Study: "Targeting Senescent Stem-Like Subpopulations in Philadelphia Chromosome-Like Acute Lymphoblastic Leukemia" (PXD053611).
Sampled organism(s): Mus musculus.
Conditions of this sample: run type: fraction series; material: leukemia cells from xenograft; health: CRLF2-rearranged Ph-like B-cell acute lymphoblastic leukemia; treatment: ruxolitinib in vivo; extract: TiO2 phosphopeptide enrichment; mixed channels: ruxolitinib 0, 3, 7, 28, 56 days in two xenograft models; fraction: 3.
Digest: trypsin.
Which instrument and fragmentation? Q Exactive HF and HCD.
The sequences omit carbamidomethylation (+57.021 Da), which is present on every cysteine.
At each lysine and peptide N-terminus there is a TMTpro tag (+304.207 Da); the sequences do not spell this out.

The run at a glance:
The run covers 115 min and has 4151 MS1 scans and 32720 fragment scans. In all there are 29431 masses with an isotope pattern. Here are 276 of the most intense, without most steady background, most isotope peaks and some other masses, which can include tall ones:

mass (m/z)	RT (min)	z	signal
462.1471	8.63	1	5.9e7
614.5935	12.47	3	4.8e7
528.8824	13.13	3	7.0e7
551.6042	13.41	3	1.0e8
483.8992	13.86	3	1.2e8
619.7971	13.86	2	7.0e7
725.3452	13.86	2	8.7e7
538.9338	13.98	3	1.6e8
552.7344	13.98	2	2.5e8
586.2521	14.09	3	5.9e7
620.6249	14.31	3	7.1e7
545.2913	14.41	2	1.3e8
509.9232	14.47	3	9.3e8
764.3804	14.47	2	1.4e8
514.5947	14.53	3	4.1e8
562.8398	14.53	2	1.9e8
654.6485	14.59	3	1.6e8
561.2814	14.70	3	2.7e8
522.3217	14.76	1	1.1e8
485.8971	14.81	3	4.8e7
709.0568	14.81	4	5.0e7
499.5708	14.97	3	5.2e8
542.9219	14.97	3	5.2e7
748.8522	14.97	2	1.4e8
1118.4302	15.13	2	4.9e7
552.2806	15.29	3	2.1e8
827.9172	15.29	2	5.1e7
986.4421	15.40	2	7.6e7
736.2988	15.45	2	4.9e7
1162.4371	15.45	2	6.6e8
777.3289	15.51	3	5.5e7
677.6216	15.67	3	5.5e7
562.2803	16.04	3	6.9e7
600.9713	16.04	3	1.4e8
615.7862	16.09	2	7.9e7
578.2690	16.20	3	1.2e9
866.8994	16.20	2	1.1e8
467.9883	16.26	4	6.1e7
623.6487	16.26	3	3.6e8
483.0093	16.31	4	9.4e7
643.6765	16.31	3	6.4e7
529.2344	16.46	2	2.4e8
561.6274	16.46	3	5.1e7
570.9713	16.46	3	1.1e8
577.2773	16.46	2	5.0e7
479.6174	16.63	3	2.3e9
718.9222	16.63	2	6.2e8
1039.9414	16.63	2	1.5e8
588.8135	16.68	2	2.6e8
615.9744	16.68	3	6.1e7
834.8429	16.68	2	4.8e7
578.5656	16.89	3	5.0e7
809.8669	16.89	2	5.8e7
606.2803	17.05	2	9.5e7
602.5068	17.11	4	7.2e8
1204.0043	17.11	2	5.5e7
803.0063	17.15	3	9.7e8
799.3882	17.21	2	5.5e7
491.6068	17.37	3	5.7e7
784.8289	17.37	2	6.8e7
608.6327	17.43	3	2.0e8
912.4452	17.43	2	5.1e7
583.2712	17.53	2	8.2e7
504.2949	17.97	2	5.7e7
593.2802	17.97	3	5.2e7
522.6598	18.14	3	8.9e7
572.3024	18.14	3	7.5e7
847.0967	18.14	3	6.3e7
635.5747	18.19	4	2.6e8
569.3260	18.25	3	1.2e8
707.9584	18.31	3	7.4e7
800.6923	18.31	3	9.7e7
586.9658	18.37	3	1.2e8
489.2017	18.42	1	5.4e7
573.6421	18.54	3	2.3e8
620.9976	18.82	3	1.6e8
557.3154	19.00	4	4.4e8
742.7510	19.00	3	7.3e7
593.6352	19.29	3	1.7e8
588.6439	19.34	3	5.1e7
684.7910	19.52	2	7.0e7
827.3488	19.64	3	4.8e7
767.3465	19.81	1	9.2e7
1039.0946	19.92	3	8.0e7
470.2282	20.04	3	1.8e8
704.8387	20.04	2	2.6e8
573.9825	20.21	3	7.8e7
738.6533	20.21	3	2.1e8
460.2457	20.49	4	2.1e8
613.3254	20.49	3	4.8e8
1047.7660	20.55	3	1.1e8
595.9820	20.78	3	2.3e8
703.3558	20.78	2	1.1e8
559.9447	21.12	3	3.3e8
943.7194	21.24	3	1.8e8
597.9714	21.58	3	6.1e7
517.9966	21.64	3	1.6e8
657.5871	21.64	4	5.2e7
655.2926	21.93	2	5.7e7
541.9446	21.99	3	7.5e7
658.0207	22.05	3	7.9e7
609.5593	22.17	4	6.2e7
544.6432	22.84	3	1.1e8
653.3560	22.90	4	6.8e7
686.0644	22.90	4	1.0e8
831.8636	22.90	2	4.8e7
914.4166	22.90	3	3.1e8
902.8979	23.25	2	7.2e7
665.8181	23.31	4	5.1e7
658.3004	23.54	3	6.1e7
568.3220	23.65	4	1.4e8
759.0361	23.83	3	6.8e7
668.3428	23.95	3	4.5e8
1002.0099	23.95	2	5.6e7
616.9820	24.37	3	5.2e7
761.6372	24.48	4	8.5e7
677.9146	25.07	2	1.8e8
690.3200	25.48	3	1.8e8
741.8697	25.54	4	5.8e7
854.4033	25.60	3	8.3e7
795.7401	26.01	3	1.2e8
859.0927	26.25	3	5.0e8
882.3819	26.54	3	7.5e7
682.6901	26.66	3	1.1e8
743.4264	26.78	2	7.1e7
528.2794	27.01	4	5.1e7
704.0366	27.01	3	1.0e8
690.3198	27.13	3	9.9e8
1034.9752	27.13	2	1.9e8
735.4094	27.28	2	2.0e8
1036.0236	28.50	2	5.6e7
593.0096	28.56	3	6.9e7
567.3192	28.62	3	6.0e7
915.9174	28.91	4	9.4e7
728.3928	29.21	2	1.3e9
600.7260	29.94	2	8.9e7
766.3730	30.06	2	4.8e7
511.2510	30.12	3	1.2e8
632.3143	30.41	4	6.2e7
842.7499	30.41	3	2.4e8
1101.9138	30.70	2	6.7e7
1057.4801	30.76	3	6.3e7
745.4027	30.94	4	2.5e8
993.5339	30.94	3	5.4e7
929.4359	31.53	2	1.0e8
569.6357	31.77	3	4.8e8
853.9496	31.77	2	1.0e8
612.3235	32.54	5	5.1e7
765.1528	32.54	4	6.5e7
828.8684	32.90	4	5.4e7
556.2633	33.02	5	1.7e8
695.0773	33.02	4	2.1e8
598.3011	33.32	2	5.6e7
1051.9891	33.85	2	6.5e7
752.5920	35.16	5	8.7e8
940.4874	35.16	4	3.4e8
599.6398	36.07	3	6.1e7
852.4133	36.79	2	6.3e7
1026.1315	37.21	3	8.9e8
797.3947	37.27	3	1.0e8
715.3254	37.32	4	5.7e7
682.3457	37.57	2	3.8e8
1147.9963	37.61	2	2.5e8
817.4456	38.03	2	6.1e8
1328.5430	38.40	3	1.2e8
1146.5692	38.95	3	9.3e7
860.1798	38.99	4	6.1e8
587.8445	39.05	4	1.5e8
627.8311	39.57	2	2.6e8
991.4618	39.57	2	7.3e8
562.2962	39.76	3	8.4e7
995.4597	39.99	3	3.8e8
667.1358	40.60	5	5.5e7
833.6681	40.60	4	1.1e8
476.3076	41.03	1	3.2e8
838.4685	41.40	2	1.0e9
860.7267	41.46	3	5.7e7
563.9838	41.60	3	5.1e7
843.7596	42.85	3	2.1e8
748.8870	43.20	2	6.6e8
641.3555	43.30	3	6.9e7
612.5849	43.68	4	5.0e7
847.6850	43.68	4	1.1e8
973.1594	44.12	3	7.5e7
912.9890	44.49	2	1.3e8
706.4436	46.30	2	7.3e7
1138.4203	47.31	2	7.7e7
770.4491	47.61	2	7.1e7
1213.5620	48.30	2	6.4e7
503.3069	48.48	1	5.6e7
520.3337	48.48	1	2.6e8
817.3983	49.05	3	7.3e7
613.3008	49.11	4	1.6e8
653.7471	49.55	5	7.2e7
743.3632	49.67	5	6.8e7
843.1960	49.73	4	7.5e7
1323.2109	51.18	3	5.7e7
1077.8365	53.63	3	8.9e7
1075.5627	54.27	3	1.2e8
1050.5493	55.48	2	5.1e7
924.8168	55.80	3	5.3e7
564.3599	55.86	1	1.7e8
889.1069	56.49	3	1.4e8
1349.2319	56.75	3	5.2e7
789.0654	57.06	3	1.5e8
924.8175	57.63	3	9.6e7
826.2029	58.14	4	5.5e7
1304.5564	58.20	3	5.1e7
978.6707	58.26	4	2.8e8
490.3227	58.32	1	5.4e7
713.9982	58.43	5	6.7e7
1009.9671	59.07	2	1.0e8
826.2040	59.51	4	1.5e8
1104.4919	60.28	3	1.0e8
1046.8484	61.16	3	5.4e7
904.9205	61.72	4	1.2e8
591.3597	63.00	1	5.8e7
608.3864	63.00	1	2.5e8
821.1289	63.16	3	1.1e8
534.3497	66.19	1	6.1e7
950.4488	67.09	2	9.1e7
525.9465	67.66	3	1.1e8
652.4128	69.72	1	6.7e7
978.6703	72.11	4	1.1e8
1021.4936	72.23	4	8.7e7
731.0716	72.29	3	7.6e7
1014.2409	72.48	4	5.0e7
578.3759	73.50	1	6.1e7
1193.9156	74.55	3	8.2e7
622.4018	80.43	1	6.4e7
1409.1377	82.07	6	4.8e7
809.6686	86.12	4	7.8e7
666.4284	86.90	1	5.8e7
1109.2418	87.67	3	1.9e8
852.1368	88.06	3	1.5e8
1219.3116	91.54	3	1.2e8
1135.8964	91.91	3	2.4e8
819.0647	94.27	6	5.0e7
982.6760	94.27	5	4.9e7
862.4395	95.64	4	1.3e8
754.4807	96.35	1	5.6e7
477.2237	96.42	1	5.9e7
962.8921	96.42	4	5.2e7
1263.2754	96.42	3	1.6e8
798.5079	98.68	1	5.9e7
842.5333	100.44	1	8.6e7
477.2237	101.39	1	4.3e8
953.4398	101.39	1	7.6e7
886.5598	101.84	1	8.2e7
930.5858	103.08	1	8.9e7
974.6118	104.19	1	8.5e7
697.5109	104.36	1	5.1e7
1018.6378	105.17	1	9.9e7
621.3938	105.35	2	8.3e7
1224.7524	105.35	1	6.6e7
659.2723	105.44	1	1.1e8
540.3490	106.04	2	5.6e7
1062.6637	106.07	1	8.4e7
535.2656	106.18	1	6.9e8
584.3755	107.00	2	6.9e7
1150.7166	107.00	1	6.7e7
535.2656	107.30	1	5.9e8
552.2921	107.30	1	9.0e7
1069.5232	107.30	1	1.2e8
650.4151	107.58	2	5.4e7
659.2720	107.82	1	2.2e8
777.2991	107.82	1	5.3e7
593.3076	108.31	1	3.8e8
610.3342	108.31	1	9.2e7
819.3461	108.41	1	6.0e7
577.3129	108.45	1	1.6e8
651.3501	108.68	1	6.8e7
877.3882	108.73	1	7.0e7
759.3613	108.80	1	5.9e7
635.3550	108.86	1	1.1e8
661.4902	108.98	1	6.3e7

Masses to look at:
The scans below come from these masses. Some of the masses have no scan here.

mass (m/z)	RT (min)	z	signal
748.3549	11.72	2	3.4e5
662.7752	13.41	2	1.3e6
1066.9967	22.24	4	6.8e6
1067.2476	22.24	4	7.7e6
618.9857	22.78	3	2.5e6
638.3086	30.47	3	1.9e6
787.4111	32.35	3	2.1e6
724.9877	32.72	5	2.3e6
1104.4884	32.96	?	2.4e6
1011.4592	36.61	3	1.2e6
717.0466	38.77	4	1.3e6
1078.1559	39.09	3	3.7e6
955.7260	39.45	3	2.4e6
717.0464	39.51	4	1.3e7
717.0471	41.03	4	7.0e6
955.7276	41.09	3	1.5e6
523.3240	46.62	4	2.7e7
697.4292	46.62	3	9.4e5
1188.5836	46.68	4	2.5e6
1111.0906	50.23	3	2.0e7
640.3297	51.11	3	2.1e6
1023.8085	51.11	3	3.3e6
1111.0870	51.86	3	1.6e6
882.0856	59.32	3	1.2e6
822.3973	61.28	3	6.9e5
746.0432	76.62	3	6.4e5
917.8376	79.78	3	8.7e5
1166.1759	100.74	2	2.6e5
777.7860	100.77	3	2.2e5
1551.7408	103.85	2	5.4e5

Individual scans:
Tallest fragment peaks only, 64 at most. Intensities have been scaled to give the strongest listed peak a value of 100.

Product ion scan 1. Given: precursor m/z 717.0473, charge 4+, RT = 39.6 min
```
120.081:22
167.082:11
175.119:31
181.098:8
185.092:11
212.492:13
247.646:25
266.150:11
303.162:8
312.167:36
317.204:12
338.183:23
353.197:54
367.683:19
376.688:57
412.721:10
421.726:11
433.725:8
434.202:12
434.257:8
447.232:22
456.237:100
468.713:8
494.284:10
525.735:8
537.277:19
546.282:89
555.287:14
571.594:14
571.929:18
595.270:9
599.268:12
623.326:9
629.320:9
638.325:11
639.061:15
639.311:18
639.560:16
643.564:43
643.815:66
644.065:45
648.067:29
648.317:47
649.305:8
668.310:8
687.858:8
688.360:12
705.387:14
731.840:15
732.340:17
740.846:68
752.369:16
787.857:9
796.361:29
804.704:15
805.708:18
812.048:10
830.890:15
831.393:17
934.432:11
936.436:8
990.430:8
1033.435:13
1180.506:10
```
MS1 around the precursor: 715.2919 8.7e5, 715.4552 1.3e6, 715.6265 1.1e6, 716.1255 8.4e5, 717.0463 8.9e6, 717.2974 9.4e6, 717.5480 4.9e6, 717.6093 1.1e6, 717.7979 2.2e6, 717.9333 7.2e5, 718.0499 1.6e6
Call: ERDHS[Phospho]PT[Phospho]PSVFNS[Phospho]DEERYR
Assignment confidence: 95%
Annotated peaks: 120.081: imm F, 167.082: internal PS-H2O, 175.119: y1, 185.092: internal PS, 247.646: y3^2+, 303.162: y4-H2O^2+, 312.167: y4^2+, 338.183: y2, 353.197: b3^2+, 367.683: y5-H2O^2+, 376.688: y5^2+, 412.721: b4-H2O^2+, 421.726: b4^2+, 434.202: y6^2+, 434.257: b1, 456.237: b5-H3PO4^2+, 468.713: y7-H3PO4^2+, 494.284: y3, 525.735: y8-H3PO4^2+, 595.270: b7-H3PO4^2+, 599.268: y9-H3PO4^2+, 623.326: y4, 688.360: b3-NH3, 705.387: b3, 740.846: y12-H3PO4^2+, 752.369: y5

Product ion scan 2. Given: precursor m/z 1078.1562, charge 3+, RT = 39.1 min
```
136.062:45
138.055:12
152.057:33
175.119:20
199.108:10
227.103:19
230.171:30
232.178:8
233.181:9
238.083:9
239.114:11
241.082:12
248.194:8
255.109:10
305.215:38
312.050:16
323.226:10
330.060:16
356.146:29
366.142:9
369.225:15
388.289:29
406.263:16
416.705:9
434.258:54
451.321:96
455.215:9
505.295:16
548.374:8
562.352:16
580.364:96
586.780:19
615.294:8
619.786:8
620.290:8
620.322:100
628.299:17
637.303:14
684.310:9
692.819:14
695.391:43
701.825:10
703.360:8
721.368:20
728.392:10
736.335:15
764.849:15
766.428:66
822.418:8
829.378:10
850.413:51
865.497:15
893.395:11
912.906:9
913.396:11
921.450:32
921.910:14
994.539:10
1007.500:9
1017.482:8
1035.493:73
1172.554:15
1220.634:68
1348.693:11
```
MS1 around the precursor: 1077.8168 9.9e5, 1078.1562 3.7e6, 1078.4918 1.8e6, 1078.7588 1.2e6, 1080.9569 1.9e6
Call: EADTEANHTES[Phospho]GQEGAPEEVADEK via the M+1 peak
Assignment confidence: 60%
Alternative assignments: EADTEANHT[Phospho]ESGQEGAPEEVADEK via the M+1 peak (40%)
Annotated peaks (first sequence): 199.108: internal PE-CO, 227.103: internal PE, 239.114: internal HT, 305.215: cleaved tag, 356.146: internal PEE, 406.263: a1, 434.258: b1, 451.321: y1, 455.215: internal PEEV, 505.295: b2, 562.352: y2-H2O, 580.364: y2, 586.780: b8^2+, 620.322: b3, 628.299: b9-H2O^2+, 637.303: b9^2+, 692.819: b10-H2O^2+, 695.391: y3, 701.825: b10^2+, 703.360: b4-H2O, 721.368: b4, 736.335: b11-H3PO4^2+, 764.849: b12-H3PO4^2+, 766.428: y4, 822.418: a5, 850.413: b5, 865.497: y5, 893.395: b14-H3PO4^2+, 921.450: b6, 921.910: b15-H3PO4^2+, 994.539: y6, 1007.500: a7, 1017.482: b7-H2O, 1035.493: b7, 1172.554: b8, 1220.634: y8, 1348.693: y10

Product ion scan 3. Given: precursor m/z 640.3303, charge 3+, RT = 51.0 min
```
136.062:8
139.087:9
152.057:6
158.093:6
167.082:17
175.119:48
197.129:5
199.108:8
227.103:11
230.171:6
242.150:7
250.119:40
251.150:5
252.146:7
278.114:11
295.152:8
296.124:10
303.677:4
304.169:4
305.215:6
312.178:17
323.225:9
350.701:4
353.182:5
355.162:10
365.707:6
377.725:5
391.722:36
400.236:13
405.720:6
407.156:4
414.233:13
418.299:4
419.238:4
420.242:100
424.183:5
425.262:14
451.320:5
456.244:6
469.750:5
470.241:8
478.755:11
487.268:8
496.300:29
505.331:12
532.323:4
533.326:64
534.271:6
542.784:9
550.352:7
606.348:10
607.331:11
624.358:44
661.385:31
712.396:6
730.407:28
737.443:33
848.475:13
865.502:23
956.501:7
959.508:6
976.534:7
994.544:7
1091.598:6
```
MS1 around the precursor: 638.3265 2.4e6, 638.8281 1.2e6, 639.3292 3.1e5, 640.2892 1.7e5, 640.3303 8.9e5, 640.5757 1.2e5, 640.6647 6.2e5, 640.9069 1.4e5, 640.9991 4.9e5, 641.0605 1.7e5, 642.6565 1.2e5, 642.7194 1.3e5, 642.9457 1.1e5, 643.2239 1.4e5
Call: DIQS[Phospho]PEQIQALHR
Assignment confidence: 99%
Annotated peaks: 158.093: y1-NH3, 175.119: y1, 199.108: internal PE-CO, 227.103: internal PE, 242.150: internal IQ, 251.150: internal LH, 295.152: y2-NH3, 304.169: y5-NH3^2+, 305.215: cleaved tag, 312.178: y2, 355.162: internal PEQ, 420.242: b1, 425.262: y3, 496.300: y4, 505.331: a2, 533.326: b2, 607.331: y5-NH3, 624.358: y5, 661.385: b3, 730.407: b4-H3PO4, 737.443: y6, 848.475: y7-NH3, 865.502: y7, 956.501: b6-H3PO4, 976.534: y8-H2O, 994.544: y8, 1091.598: y9

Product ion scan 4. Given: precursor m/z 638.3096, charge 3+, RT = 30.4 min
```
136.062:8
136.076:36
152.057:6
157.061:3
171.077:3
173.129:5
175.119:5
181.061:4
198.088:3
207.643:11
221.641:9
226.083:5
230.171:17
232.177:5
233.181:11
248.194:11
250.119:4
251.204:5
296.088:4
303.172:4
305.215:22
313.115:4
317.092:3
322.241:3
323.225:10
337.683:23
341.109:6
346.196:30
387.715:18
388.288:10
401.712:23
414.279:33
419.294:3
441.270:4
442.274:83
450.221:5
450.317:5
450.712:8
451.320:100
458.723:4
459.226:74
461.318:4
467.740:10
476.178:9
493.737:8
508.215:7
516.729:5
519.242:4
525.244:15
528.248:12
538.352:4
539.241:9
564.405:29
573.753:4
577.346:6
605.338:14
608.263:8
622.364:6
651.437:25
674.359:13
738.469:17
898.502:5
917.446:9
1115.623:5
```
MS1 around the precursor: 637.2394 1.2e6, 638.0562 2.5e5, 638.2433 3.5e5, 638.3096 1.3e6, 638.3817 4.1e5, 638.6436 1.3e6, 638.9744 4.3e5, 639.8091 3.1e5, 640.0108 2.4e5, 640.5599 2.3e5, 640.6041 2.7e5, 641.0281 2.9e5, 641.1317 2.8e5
Call: HYS[Phospho]QDCSSIK
Assignment confidence: 99%
Annotated peaks: 136.076: imm Y, 221.641: b1^2+, 303.172: b2^2+, 305.215: cleaved tag, 337.683: b3-H3PO4^2+, 401.712: b4-H3PO4^2+, 414.279: a1, 442.274: b1, 451.320: y1, 459.226: b5-H3PO4^2+, 508.215: b5^2+, 539.241: b6-H3PO4^2+, 564.405: y2, 577.346: a2, 605.338: b2, 651.437: y3, 674.359: b3-H3PO4, 738.469: y4, 898.502: y5, 917.446: b5-H3PO4

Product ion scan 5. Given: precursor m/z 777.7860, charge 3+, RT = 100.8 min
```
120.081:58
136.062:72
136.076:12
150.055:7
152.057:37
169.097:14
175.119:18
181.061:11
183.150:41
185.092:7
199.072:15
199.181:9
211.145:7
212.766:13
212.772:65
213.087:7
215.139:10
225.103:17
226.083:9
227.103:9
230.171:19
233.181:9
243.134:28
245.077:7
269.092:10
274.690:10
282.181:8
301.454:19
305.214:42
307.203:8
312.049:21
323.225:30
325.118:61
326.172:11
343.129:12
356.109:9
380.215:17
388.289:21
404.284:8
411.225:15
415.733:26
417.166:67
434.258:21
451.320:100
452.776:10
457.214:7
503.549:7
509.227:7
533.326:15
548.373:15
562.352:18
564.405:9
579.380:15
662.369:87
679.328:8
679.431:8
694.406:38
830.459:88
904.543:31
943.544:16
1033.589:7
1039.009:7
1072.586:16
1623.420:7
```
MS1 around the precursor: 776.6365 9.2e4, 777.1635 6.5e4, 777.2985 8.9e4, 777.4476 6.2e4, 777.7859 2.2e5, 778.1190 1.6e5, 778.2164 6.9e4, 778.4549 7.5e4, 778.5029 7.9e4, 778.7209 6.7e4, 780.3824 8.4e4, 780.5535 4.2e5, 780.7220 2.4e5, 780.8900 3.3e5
Call: EVEPALELLEPIDQK
Assignment confidence: 99%
Annotated peaks: 282.181: internal PAL, 305.214: cleaved tag, 326.172: internal VEP, 411.225: internal EPAL, 434.258: b1, 451.320: y1, 452.776: y5^2+, 533.326: b2, 562.352: y2-NH3, 579.380: y2, 662.369: b3, 694.406: y3, 830.459: b5, 904.543: y5, 943.544: b6, 1033.589: y6, 1072.586: b7

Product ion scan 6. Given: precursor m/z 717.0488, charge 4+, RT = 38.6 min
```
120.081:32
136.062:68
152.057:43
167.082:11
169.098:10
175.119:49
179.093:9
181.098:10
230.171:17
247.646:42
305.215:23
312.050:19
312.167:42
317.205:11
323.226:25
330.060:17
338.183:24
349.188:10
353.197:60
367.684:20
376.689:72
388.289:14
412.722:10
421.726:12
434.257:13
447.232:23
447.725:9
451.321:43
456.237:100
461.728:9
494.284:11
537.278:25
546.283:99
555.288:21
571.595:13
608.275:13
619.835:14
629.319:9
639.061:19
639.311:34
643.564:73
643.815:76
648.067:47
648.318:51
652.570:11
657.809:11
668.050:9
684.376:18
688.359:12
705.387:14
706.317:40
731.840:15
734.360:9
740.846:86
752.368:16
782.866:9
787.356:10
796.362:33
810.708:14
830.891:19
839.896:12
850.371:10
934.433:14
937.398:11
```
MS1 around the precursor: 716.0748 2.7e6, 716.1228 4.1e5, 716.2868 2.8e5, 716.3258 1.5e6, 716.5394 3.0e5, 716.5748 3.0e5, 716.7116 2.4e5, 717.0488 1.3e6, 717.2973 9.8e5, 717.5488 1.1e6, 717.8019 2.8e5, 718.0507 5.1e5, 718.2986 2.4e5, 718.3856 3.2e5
Same precursor as scan 1. A modification may sit on another residue here, which would move the fragments between the two sites. The peaks in common include that scan's b4^2+, y1, y2, y3, y3^2+, y4^2+, y5 and y5^2+.
Call: ERDHS[Phospho]PT[Phospho]PS[Phospho]VFNSDEERYR
Assignment confidence: 95%
Annotated peaks: 120.081: imm F, 175.119: y1, 247.646: y3^2+, 305.215: cleaved tag, 312.167: y4^2+, 338.183: y2, 353.197: b3^2+, 367.684: y5-H2O^2+, 376.689: y5^2+, 412.722: b4-H2O^2+, 421.726: b4^2+, 434.257: b1, 456.237: b5-H3PO4^2+, 494.284: y3, 608.275: y9^2+, 657.809: y10^2+, 688.359: b3-NH3, 705.387: b3, 734.360: y5-H2O, 740.846: y12-H3PO4^2+, 752.368: y5, 850.371: y6-NH3, 937.398: y7-NH3

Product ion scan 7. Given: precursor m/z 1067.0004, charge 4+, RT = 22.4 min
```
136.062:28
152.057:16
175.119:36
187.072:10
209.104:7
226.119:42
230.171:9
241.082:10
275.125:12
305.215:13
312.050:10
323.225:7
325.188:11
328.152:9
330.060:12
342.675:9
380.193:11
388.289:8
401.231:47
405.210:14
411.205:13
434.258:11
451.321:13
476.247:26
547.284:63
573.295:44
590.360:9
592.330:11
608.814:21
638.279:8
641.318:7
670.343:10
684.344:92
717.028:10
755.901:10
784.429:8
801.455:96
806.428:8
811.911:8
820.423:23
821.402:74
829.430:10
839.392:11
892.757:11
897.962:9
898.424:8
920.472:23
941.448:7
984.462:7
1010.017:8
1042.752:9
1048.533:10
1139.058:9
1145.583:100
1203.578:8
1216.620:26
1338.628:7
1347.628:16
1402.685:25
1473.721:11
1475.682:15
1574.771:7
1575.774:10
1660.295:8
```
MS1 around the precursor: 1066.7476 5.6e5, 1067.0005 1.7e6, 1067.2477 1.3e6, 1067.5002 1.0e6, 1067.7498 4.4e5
Call: ERQT[Phospho]PERPTEEPGPQEEEGETAGEAPQVHHAATER via the M+1 peak
Assignment confidence: 99%
Annotated peaks: 175.119: y1, 187.072: internal EG, 209.104: internal HA, 226.119: internal PQ, 275.125: internal HH, 305.215: cleaved tag, 325.188: internal PQV, 328.152: internal PTE, 342.675: y6^2+, 380.193: internal PGPQ, 401.231: b4-H3PO4^2+, 405.210: y3, 411.205: y7^2+, 434.258: b1, 476.247: y4, 547.284: y5, 573.295: y10^2+, 590.360: b2, 592.330: b7-H3PO4^2+, 608.814: y11^2+, 638.279: internal PGPQEE, 641.318: b7^2+, 670.343: internal PQVHHA, 684.344: y6, 755.901: b10-H3PO4^2+, 801.455: b4-H3PO4, 820.423: b11-H3PO4^2+, 821.402: y7, 920.472: y8, 1010.017: b15-H3PO4^2+, 1048.533: y9, 1139.058: b17-H3PO4^2+, 1145.583: y10, 1203.578: b18-H3PO4^2+, 1216.620: y11, 1402.685: y13, 1473.721: y14, 1475.682: b24-H3PO4^2+, 1574.771: y15, 1575.774: y15 iso1

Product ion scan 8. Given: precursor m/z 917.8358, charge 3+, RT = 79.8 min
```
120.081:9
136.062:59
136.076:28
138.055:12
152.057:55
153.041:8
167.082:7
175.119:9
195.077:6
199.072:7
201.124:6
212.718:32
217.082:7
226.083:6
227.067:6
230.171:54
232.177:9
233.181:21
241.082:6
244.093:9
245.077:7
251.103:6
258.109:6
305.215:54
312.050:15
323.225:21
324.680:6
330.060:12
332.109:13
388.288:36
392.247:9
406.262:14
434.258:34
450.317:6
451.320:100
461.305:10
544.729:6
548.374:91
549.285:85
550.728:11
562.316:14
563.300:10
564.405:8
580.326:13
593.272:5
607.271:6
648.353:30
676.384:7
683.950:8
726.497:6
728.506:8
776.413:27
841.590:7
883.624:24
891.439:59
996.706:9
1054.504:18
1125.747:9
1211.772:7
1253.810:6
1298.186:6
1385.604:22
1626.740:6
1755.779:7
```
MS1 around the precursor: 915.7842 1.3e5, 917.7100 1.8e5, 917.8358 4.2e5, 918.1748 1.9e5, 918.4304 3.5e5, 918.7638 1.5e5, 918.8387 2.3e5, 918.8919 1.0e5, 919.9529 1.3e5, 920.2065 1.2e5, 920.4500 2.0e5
Call: EDVQDYSEDLQEIKK
Assignment confidence: 99%
Annotated peaks: 136.076: imm Y, 305.215: cleaved tag, 332.109: internal SED, 406.262: a1, 434.258: b1, 451.320: y1, 549.285: b2, 648.353: b3, 683.950: y6^2+, 776.413: b4, 883.624: y2, 891.439: b5, 996.706: y3, 1054.504: b6, 1125.747: y4, 1253.810: y5, 1385.604: b9, 1626.740: b11, 1755.779: b12

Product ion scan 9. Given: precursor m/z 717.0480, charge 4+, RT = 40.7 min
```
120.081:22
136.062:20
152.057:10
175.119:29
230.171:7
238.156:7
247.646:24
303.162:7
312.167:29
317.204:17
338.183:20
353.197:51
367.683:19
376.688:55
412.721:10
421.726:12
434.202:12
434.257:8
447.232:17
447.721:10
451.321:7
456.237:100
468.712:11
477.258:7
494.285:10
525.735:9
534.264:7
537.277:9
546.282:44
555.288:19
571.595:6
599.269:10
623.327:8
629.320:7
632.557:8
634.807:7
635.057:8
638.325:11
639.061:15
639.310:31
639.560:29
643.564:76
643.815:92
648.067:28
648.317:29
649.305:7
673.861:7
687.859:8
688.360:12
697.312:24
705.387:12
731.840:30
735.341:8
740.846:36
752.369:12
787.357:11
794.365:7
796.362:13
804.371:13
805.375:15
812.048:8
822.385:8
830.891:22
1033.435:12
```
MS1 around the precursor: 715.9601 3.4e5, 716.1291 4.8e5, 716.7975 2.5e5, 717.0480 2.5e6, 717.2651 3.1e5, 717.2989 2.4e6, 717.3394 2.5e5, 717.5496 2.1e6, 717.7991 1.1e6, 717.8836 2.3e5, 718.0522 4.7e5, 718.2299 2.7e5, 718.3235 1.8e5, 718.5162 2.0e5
The same precursor as scan 1. Recurring here: that scan's y2, y3, y3^2+, y4, y4^2+, y5, y5^2+ and y6^2+.
Call: ERDHS[Phospho]PT[Phospho]PSVFNS[Phospho]DEERYR
Assignment confidence: 85%
Alternative assignments: ERDHS[Phospho]PTPS[Phospho]VFNS[Phospho]DEERYR (10%)
Annotated peaks (first sequence): 120.081: imm F, 175.119: y1, 247.646: y3^2+, 303.162: y4-H2O^2+, 312.167: y4^2+, 338.183: y2, 353.197: b3^2+, 367.683: y5-H2O^2+, 376.688: y5^2+, 412.721: b4-H2O^2+, 421.726: b4^2+, 434.202: y6^2+, 434.257: b1, 456.237: b5-H3PO4^2+, 468.712: y7-H3PO4^2+, 477.258: y3-NH3, 494.285: y3, 525.735: y8-H3PO4^2+, 599.269: y9-H3PO4^2+, 623.327: y4, 688.360: b3-NH3, 705.387: b3, 735.341: y5-NH3, 740.846: y12-H3PO4^2+, 752.369: y5

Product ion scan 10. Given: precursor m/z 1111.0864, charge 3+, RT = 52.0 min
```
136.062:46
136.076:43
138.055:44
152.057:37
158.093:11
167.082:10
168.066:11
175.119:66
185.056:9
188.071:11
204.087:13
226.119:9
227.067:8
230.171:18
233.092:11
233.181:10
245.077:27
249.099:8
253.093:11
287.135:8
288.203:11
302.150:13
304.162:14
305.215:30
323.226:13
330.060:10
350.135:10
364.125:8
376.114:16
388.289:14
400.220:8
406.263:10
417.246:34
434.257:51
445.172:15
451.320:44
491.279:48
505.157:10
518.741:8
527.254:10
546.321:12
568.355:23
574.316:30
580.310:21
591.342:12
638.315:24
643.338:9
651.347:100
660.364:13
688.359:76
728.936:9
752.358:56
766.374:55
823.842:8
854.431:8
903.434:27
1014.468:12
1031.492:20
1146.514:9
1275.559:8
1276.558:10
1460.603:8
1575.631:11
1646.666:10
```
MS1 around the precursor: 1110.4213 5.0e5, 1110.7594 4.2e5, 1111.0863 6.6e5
Call: EGINPGY[Phospho]DDY[Phospho]ADS[Phospho]DEDQHDAYLER
Assignment confidence: 70%
Alternative assignments: other (30%)
Annotated peaks: 136.076: imm Y, 158.093: y1-NH3, 175.119: y1, 227.067: internal DE-H2O, 245.077: internal DE, 253.093: internal HD, 287.135: y2-NH3, 304.162: y2, 305.215: cleaved tag, 350.135: internal DAY, 400.220: y3-NH3, 406.263: a1, 417.246: y3, 434.257: b1, 491.279: b2, 580.310: y4, 651.347: y5, 766.374: y6, 903.434: y7, 1014.468: y8-NH3, 1031.492: y8, 1146.514: y9, 1275.559: y10, 1276.558: y10 iso1

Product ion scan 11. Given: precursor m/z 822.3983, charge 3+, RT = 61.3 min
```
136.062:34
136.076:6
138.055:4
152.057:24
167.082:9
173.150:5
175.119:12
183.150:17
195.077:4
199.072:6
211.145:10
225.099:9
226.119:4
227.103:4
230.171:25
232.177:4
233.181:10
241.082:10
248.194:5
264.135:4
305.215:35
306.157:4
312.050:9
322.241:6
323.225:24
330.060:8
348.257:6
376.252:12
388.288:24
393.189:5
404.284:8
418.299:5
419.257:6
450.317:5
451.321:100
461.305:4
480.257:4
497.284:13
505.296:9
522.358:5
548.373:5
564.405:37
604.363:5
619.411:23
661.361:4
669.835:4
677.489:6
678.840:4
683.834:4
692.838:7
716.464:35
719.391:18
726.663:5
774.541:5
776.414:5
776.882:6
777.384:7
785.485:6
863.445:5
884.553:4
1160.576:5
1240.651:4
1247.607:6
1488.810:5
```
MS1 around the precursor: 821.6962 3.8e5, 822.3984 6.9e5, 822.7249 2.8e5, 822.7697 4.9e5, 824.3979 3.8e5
Call: AEVDGSLS[Phospho]DSHVS[Phospho]PPAK via the M+1 peak
Assignment confidence: 55%
Alternative assignments: AEVDGSLSDS[Phospho]HVS[Phospho]PPAK via the M+1 peak (40%)
Annotated peaks (first sequence): 305.215: cleaved tag, 348.257: a1, 376.252: b1, 451.321: y1, 505.296: b2, 522.358: y2, 604.363: b3, 619.411: y3, 692.838: b11-H3PO4^2+, 716.464: y4, 719.391: b4, 776.414: b5, 785.485: y5-H3PO4, 863.445: b6, 884.553: y6-H3PO4, 1160.576: b9-H3PO4, 1247.607: b10-H3PO4

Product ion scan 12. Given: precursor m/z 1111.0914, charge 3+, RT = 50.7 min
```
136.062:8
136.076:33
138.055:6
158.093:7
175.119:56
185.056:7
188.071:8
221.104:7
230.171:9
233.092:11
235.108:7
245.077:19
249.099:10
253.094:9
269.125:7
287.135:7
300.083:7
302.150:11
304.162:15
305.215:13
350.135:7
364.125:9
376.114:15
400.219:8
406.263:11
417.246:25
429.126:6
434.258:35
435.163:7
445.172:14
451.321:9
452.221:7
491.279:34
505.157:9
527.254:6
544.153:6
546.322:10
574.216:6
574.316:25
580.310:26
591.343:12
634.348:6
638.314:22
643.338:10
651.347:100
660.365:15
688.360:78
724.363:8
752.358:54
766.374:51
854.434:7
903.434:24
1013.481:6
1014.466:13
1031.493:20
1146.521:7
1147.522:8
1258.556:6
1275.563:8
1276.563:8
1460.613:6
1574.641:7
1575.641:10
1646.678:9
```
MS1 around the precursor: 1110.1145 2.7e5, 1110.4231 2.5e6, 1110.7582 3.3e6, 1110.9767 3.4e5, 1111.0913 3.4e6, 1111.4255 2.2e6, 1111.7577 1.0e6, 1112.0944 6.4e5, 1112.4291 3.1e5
Call: EGINPGY[Phospho]DDY[Phospho]ADS[Phospho]DEDQHDAYLER
Assignment confidence: 75%
Alternative assignments: other (25%)
Annotated peaks: 136.076: imm Y, 158.093: y1-NH3, 175.119: y1, 235.108: internal AY, 245.077: internal DE, 253.094: internal HD, 269.125: internal NPG, 287.135: y2-NH3, 304.162: y2, 305.215: cleaved tag, 350.135: internal DAY, 400.219: y3-NH3, 406.263: a1, 417.246: y3, 434.258: b1, 452.221: y7^2+, 491.279: b2, 580.310: y4, 651.347: y5, 766.374: y6, 903.434: y7, 1013.481: y8-H2O, 1014.466: y8-NH3, 1031.493: y8, 1146.521: y9, 1147.522: y9 iso1, 1275.563: y10, 1276.563: y10 iso1, 1574.641: y13-H3PO4, 1575.641: y13-H3PO4 iso1

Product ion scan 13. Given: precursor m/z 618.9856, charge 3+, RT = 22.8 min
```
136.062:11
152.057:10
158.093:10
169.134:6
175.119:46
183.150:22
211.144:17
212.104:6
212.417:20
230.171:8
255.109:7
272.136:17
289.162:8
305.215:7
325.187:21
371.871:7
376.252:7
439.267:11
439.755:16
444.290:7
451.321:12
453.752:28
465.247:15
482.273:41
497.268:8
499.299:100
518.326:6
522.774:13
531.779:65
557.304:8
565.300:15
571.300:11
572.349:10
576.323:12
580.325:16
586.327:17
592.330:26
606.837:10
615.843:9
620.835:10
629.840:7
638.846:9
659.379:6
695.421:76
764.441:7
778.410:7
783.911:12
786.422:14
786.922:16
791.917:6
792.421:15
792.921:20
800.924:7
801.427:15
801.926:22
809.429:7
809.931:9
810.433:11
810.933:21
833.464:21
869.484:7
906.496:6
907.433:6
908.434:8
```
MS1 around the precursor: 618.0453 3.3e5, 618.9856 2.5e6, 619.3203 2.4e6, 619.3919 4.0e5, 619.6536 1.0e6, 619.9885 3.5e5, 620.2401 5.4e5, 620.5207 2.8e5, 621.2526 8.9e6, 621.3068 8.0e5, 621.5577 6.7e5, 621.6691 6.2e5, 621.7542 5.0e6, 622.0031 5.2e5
Call: RQSTESS[Phospho]PVPLNR
Assignment confidence: 98%
Annotated peaks: 158.093: y1-NH3, 175.119: y1, 183.150: internal PL-CO, 211.144: internal PL, 272.136: y2-NH3, 289.162: y2, 305.215: cleaved tag, 325.187: internal PLN, 453.752: b5^2+, 482.273: y4-NH3, 497.268: b6^2+, 499.299: y4, 531.779: b7-H3PO4^2+, 572.349: b2-NH3, 586.327: precursor-H3PO4^3+, 629.840: b9-H3PO4^2+, 659.379: b3-NH3, 695.421: y6, 764.441: y7-H3PO4, 906.496: b5

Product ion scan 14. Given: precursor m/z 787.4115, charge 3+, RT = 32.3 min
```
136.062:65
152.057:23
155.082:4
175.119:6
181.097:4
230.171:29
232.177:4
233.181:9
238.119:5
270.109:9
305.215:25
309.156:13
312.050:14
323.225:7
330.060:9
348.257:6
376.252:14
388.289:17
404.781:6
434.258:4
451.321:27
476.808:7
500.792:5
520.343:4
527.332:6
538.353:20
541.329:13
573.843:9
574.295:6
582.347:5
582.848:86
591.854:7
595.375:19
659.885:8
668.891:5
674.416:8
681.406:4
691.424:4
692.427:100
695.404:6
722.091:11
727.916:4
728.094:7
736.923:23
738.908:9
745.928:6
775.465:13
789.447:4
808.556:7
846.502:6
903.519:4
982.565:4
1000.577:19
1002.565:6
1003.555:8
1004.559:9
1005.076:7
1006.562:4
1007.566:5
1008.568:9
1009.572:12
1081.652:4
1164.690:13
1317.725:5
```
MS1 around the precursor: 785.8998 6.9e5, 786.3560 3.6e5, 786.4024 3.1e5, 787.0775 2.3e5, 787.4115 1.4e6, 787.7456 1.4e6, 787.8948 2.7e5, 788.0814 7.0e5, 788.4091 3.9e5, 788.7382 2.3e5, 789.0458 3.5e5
Call: AKGSET[Phospho]PGAT[Phospho]PGSK
Assignment confidence: 99%
Annotated peaks: 155.082: internal PG, 305.215: cleaved tag, 348.257: a1, 376.252: b1, 404.781: b2^2+, 451.321: y1, 476.808: b4^2+, 500.792: y8-H3PO4^2+, 520.343: y2-H2O, 538.353: y2, 541.329: b5^2+, 582.848: b6-H3PO4^2+, 595.375: y3, 659.885: b8-H3PO4^2+, 674.416: y4-H2O, 692.427: y4, 695.404: b9-H3PO4^2+, 775.465: y5-H3PO4, 808.556: b2, 846.502: y6-H3PO4, 903.519: y7-H3PO4, 1000.577: y8-H3PO4, 1081.652: b5, 1164.690: b6-H3PO4

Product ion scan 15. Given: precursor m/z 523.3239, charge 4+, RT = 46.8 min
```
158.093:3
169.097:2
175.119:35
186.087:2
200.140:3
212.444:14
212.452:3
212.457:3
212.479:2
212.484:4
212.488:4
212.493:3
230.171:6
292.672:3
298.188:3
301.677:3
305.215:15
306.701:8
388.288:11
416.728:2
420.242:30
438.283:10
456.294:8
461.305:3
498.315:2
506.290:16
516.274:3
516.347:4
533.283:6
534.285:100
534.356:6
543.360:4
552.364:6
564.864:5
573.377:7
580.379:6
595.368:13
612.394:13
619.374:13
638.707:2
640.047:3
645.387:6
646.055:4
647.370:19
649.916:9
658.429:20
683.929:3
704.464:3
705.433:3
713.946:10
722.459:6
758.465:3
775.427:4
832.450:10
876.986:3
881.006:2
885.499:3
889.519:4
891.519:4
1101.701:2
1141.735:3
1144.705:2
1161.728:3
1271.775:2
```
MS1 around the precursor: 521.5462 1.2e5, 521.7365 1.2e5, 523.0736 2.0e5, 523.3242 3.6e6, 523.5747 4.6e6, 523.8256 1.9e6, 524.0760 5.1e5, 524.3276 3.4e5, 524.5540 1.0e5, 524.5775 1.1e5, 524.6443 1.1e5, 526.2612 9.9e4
Call: DNIQGITKPAIRR
Assignment confidence: 99%
Annotated peaks: 158.093: y1-NH3, 169.097: internal PA, 175.119: y1, 186.087: internal QG, 298.188: y5-NH3^2+, 305.215: cleaved tag, 306.701: y5^2+, 420.242: b1, 438.283: internal PAIR, 498.315: y4-NH3, 506.290: a2, 516.274: b2-H2O, 516.347: internal TK-H2O, 534.285: b2, 534.356: internal TK, 564.864: y7-NH3^2+, 573.377: y7^2+, 595.368: y5-NH3, 612.394: y5, 619.374: a3, 647.370: b3, 649.916: y9-NH3^2+, 658.429: y9^2+, 704.464: internal GITK, 713.946: y10-NH3^2+, 722.459: y10^2+, 775.427: b4, 832.450: b5

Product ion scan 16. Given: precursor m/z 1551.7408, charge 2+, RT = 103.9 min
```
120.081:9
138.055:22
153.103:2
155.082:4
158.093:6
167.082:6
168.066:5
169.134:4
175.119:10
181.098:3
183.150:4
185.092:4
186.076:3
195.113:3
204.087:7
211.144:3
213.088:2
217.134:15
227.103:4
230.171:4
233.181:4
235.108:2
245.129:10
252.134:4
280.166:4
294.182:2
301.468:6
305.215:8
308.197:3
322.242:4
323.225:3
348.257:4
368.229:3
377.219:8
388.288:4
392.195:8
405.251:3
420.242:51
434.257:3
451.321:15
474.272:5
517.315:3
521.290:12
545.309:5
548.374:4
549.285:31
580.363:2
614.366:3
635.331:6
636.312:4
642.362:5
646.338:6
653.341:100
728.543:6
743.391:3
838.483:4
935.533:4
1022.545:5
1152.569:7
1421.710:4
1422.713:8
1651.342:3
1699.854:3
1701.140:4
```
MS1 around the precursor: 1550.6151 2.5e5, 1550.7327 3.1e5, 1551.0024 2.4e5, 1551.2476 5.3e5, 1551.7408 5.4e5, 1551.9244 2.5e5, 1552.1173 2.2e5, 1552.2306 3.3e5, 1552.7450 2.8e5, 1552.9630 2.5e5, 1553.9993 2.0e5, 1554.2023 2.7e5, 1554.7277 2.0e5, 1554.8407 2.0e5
Call: DEPPPLS[Phospho]PAPLT[Phospho]PATPSSLDPFFSR via the M+2 peak
Assignment confidence: 80%
Alternative assignments: DEPPPLS[Phospho]PAPLTPAT[Phospho]PSSLDPFFSR via the M+2 peak (5%)
Annotated peaks (first sequence): 120.081: imm F, 158.093: y1-NH3, 167.082: internal PS-H2O, 175.119: y1, 183.150: internal PL-CO, 185.092: internal PS, 195.113: internal PP, 211.144: internal PL, 213.088: internal DP, 217.134: internal PF-CO, 227.103: internal EP, 235.108: internal FS, 245.129: internal PF, 305.215: cleaved tag, 308.197: internal PPL, 392.195: y3-NH3, 405.251: internal PPPL, 420.242: b1, 521.290: a2, 549.285: b2, 635.331: y5-H2O, 636.312: y5-NH3, 646.338: b3, 653.341: y5, 743.391: b4, 1022.545: b7-H3PO4, 1152.569: y10, 1421.710: y13, 1422.713: y13 iso1

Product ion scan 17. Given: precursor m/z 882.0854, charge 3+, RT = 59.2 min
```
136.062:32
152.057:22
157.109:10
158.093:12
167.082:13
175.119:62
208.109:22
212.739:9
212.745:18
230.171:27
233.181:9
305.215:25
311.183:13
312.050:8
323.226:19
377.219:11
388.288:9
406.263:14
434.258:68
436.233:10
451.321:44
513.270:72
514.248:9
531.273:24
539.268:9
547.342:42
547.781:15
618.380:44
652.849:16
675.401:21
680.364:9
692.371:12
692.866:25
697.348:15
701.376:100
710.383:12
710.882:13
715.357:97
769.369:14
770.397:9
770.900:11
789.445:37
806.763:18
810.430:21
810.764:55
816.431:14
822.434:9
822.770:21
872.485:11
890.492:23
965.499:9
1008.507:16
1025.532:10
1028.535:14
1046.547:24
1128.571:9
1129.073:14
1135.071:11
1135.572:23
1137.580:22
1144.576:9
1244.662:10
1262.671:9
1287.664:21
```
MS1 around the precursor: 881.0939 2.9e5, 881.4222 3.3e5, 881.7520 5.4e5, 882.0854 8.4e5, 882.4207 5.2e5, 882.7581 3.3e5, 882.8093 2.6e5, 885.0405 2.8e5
Call: ELAGNTSS[Phospho]PPLS[Phospho]PGRPSPMQR via the M+1 peak
Assignment confidence: 80%
Alternative assignments: ELAGNTS[Phospho]SPPLS[Phospho]PGRPSPMQR via the M+1 peak (15%)
Annotated peaks (first sequence): 157.109: y1-H2O, 158.093: y1-NH3, 175.119: y1, 305.215: cleaved tag, 311.183: internal PGR, 406.263: a1, 434.258: b1, 436.233: y7^2+, 513.270: y9^2+, 514.248: y4-NH3, 531.273: y4, 547.342: b2, 547.781: y10-H3PO4^2+, 618.380: b3, 652.849: y12-H3PO4^2+, 675.401: b4, 697.348: y6-H2O, 701.376: y13-H3PO4^2+, 715.357: y6, 789.445: b5, 872.485: b6-H2O, 890.492: b6, 1008.507: y9-NH3, 1025.532: y9, 1046.547: b8-H3PO4

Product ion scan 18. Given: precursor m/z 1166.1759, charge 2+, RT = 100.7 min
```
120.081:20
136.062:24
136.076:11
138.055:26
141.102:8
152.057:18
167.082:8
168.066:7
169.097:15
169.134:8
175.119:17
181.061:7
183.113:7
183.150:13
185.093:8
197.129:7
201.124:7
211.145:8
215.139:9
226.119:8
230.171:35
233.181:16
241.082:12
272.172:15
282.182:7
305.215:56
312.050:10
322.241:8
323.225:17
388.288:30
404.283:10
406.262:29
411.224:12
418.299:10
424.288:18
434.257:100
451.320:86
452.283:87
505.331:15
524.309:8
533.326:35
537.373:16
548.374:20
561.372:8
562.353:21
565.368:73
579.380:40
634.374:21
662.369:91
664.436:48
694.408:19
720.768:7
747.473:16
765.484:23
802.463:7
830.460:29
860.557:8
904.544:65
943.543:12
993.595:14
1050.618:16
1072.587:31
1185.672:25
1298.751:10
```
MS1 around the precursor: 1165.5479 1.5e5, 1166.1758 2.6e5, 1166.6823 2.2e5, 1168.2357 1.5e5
Same neutral mass as scan 5, in a different charge state and at about the same time. Shared peaks include that scan's b3, b5, b6, b7, y1, y2, y3 and y5.
Call: EVEPALELLEPIDQK
Assignment confidence: 99%
Annotated peaks: 141.102: internal PA-CO, 169.097: internal PA, 183.150: internal PI-CO, 211.145: internal PI, 282.182: internal PAL, 305.215: cleaved tag, 406.262: a1, 411.224: internal EPAL, 434.257: b1, 451.320: y1, 505.331: a2, 524.309: internal PALEL, 533.326: b2, 561.372: y2-H2O, 562.353: y2-NH3, 579.380: y2, 634.374: a3, 662.369: b3, 694.408: y3, 802.463: a5, 830.460: b5, 904.544: y5, 943.543: b6, 1072.587: b7, 1185.672: b8, 1298.751: b9

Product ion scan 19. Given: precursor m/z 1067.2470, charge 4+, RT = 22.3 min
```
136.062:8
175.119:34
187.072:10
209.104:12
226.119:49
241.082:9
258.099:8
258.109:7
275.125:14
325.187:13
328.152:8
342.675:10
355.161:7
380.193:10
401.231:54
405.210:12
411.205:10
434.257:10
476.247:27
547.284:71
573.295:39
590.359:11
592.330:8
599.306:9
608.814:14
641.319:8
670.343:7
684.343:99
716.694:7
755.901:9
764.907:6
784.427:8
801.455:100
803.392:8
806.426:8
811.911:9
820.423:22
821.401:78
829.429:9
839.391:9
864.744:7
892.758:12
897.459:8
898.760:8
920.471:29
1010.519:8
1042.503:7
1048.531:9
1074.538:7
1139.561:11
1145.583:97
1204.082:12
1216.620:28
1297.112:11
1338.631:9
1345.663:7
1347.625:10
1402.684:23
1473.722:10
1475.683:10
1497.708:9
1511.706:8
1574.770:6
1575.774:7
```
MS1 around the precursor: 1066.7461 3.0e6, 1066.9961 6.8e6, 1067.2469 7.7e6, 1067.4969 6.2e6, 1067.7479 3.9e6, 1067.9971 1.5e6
Call: ERQT[Phospho]PERPTEEPGPQEEEGETAGEAPQVHHAATER via the M+2 peak
Assignment confidence: 99%
Annotated peaks: 175.119: y1, 187.072: internal EG, 209.104: internal HA, 226.119: internal PQ, 258.109: internal QE, 275.125: internal HH, 325.187: internal PQV, 328.152: internal PTE, 342.675: y6^2+, 355.161: internal PQE, 380.193: internal PGPQ, 401.231: b4-H3PO4^2+, 405.210: y3, 411.205: y7^2+, 434.257: b1, 476.247: y4, 547.284: y5, 573.295: y10^2+, 590.359: b2, 592.330: b7-H3PO4^2+, 599.306: internal PQVHH, 608.814: y11^2+, 641.319: b7^2+, 670.343: internal PQVHHA, 684.343: y6, 755.901: b10-H3PO4^2+, 801.455: b4-H3PO4, 803.392: y7-H2O, 820.423: b11-H3PO4^2+, 821.401: y7, 897.459: b13-H3PO4^2+, 920.471: y8, 1048.531: y9, 1074.538: b16-H3PO4^2+, 1145.583: y10, 1216.620: y11, 1345.663: y12, 1402.684: y13, 1473.722: y14, 1475.683: b24-H3PO4^2+, 1574.770: y15, 1575.774: y15 iso1

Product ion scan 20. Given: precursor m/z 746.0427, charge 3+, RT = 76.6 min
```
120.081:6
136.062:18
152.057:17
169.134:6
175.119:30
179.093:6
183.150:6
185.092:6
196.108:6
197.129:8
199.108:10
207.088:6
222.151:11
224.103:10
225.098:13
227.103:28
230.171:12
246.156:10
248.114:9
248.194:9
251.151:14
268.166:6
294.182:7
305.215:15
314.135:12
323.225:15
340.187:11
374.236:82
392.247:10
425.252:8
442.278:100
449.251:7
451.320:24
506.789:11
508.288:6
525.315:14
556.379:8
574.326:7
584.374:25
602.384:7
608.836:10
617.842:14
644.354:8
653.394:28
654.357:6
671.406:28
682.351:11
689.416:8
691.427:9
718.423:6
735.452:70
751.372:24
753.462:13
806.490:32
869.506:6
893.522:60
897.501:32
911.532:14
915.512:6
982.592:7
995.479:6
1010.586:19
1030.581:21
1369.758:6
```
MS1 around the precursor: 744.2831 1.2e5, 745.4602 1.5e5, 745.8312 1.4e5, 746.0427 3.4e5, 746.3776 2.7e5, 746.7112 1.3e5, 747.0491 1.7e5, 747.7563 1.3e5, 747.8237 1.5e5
Call: S[Phospho]PISPELHSAPLT[Phospho]PVAR
Assignment confidence: 95%
Alternative assignments: SPIS[Phospho]PELHSAPLT[Phospho]PVAR (5%)
Annotated peaks (first sequence): 169.134: internal PV-CO, 175.119: y1, 185.092: internal SP, 197.129: internal PV, 199.108: internal PE-CO, 207.088: internal HS-H2O, 225.098: internal HS, 227.103: internal PE, 246.156: y2, 251.151: internal LH, 268.166: internal PVA, 305.215: cleaved tag, 314.135: internal SPE, 340.187: internal PEL, 425.252: y4-NH3, 442.278: y4, 525.315: y5-H3PO4, 574.326: b8-H3PO4^2+, 584.374: b3-H3PO4, 617.842: b9-H3PO4^2+, 654.357: a3, 671.406: b4-H3PO4, 682.351: b3, 735.452: y7-H3PO4, 751.372: b4-H2O, 806.490: y8-H3PO4, 893.522: y9-H3PO4, 897.501: b6-H3PO4, 995.479: b6, 1010.586: b7-H3PO4, 1030.581: y10-H3PO4, 1369.758: y13-H3PO4

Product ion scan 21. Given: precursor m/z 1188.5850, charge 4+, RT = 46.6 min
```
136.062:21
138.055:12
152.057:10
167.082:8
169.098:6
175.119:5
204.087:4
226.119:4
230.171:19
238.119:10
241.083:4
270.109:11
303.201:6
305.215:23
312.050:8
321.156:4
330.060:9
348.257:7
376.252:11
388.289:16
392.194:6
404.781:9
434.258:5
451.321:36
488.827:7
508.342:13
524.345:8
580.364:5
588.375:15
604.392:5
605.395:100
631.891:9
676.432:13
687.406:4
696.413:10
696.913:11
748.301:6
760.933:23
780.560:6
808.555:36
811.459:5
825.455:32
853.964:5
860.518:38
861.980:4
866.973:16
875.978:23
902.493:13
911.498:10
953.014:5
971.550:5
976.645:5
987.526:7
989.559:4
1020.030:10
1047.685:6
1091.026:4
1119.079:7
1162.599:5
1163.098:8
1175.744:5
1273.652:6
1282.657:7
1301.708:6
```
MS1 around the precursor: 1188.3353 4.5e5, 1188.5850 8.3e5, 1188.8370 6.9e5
Call: AKPAAQSEEETATS[Phospho]PAASPTPQSAERS[Phospho]PSQEPSAPGK via the M+1 peak
Assignment confidence: 25%
Alternative assignments: AKPAAQSEEETATSPAAS[Phospho]PTPQSAERS[Phospho]PSQEPSAPGK via the M+1 peak (15%); AKPAAQSEEETAT[Phospho]SPAASPTPQSAERS[Phospho]PSQEPSAPGK via the M+1 peak (15%); AKPAAQSEEET[Phospho]ATSPAASPTPQSAERS[Phospho]PSQEPSAPGK via the M+1 peak (10%); other (35%)
Annotated peaks (first sequence): 169.098: internal PA, 226.119: internal PQ, 303.201: y3^2+, 305.215: cleaved tag, 348.257: a1, 376.252: b1, 404.781: b2^2+, 451.321: y1, 488.827: b4^2+, 508.342: y2, 524.345: b5^2+, 588.375: b6^2+, 605.395: y3, 631.891: b7^2+, 676.432: y4, 687.406: b8-H2O^2+, 696.413: b8^2+, 696.913: b8^2+ iso1, 760.933: b9^2+, 780.560: a2, 808.555: b2, 825.455: b10^2+, 860.518: y6, 866.973: b11-H2O^2+, 875.978: b11^2+, 902.493: b12-H2O^2+, 911.498: b12^2+, 953.014: b13-H2O^2+, 971.550: y7-H2O, 976.645: b4, 989.559: y7, 1020.030: y17-H3PO4^2+, 1047.685: b5, 1119.079: y19-H3PO4^2+, 1162.599: y20-H3PO4^2+, 1163.098: y20-H3PO4^2+ iso1, 1175.744: b6, 1301.708: y10

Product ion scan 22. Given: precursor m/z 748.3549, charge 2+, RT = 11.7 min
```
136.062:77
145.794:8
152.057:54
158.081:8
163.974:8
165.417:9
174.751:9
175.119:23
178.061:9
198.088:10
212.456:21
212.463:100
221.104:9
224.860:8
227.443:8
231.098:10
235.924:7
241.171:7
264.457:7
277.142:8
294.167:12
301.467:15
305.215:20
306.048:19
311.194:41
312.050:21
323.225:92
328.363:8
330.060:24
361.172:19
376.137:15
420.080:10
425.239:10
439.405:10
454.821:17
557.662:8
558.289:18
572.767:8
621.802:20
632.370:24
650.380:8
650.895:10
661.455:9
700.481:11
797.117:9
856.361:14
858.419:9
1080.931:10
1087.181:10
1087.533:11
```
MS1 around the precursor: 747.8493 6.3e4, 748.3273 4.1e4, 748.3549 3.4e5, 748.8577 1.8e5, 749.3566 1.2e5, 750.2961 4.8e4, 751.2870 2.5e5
Call: no reliable match

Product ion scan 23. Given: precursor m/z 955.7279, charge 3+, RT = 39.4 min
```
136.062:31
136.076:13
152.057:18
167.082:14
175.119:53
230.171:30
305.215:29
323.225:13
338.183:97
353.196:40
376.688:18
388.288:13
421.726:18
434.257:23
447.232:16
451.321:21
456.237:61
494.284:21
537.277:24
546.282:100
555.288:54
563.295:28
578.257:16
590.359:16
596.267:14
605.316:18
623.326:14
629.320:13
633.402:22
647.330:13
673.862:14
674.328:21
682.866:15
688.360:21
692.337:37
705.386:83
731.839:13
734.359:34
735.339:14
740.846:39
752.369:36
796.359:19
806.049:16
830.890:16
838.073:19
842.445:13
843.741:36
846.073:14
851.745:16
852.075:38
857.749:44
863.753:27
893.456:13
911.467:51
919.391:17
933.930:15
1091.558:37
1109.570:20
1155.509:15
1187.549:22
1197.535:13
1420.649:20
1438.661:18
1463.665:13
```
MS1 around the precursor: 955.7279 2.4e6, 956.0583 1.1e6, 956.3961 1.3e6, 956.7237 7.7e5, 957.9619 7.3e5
Call: ERDHS[Phospho]PT[Phospho]PS[Phospho]VFNSDEERYR
Assignment confidence: 45%
Alternative assignments: ERDHS[Phospho]PT[Phospho]PSVFNS[Phospho]DEERYR (40%); ERDHS[Phospho]PTPS[Phospho]VFNS[Phospho]DEERYR (10%)
Annotated peaks (first sequence): 136.076: imm Y, 175.119: y1, 305.215: cleaved tag, 338.183: y2, 353.196: b3^2+, 376.688: y5^2+, 421.726: b4^2+, 434.257: b1, 456.237: b5-H3PO4^2+, 494.284: y3, 578.257: internal EERY, 590.359: b2, 605.316: y4-H2O, 623.326: y4, 688.360: b3-NH3, 705.386: b3, 734.359: y5-H2O, 735.339: y5-NH3, 740.846: y12-H3PO4^2+, 752.369: y5, 842.445: b4, 911.467: b5-H3PO4, 1197.535: y9-H2O

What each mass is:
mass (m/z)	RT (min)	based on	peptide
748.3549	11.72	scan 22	unknown
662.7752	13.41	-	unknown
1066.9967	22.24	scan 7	ERQT[Phospho]PERPTEEPGPQEEEGETAGEAPQVHHAATER via the M+1 peak
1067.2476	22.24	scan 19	ERQT[Phospho]PERPTEEPGPQEEEGETAGEAPQVHHAATER via the M+2 peak
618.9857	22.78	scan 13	RQSTESS[Phospho]PVPLNR
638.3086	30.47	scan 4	HYS[Phospho]QDCSSIK
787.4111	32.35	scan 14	AKGSET[Phospho]PGAT[Phospho]PGSK
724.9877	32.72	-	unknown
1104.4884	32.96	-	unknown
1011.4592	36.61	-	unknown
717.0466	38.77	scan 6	ERDHS[Phospho]PT[Phospho]PS[Phospho]VFNSDEERYR
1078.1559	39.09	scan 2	EADTEANHTES[Phospho]GQEGAPEEVADEK via the M+1 peak (site uncertain)
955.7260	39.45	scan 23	ERDHS[Phospho]PT[Phospho]PS[Phospho]VFNSDEERYR (site uncertain)
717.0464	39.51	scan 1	ERDHS[Phospho]PT[Phospho]PSVFNS[Phospho]DEERYR
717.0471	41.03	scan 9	ERDHS[Phospho]PT[Phospho]PSVFNS[Phospho]DEERYR (site uncertain)
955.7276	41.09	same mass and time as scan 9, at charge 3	ERDHS[Phospho]PT[Phospho]PSVFNS[Phospho]DEERYR (site uncertain)
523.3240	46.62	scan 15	DNIQGITKPAIRR
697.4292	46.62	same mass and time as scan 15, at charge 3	DNIQGITKPAIRR
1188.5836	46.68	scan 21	AKPAAQSEEETATS[Phospho]PAASPTPQSAERS[Phospho]PSQEPSAPGK via the M+1 peak (only a guess)
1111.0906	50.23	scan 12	EGINPGY[Phospho]DDY[Phospho]ADS[Phospho]DEDQHDAYLER (uncertain)
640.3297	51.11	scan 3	DIQS[Phospho]PEQIQALHR
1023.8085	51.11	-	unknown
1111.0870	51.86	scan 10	EGINPGY[Phospho]DDY[Phospho]ADS[Phospho]DEDQHDAYLER (uncertain)
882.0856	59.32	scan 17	ELAGNTSS[Phospho]PPLS[Phospho]PGRPSPMQR via the M+1 peak (site uncertain)
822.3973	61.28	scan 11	AEVDGSLS[Phospho]DSHVS[Phospho]PPAK via the M+1 peak (site uncertain)
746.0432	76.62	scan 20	S[Phospho]PISPELHSAPLT[Phospho]PVAR (site uncertain)
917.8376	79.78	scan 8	EDVQDYSEDLQEIKK
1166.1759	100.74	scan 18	EVEPALELLEPIDQK
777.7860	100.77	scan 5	EVEPALELLEPIDQK
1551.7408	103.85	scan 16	DEPPPLS[Phospho]PAPLT[Phospho]PATPSSLDPFFSR via the M+2 peak (site uncertain)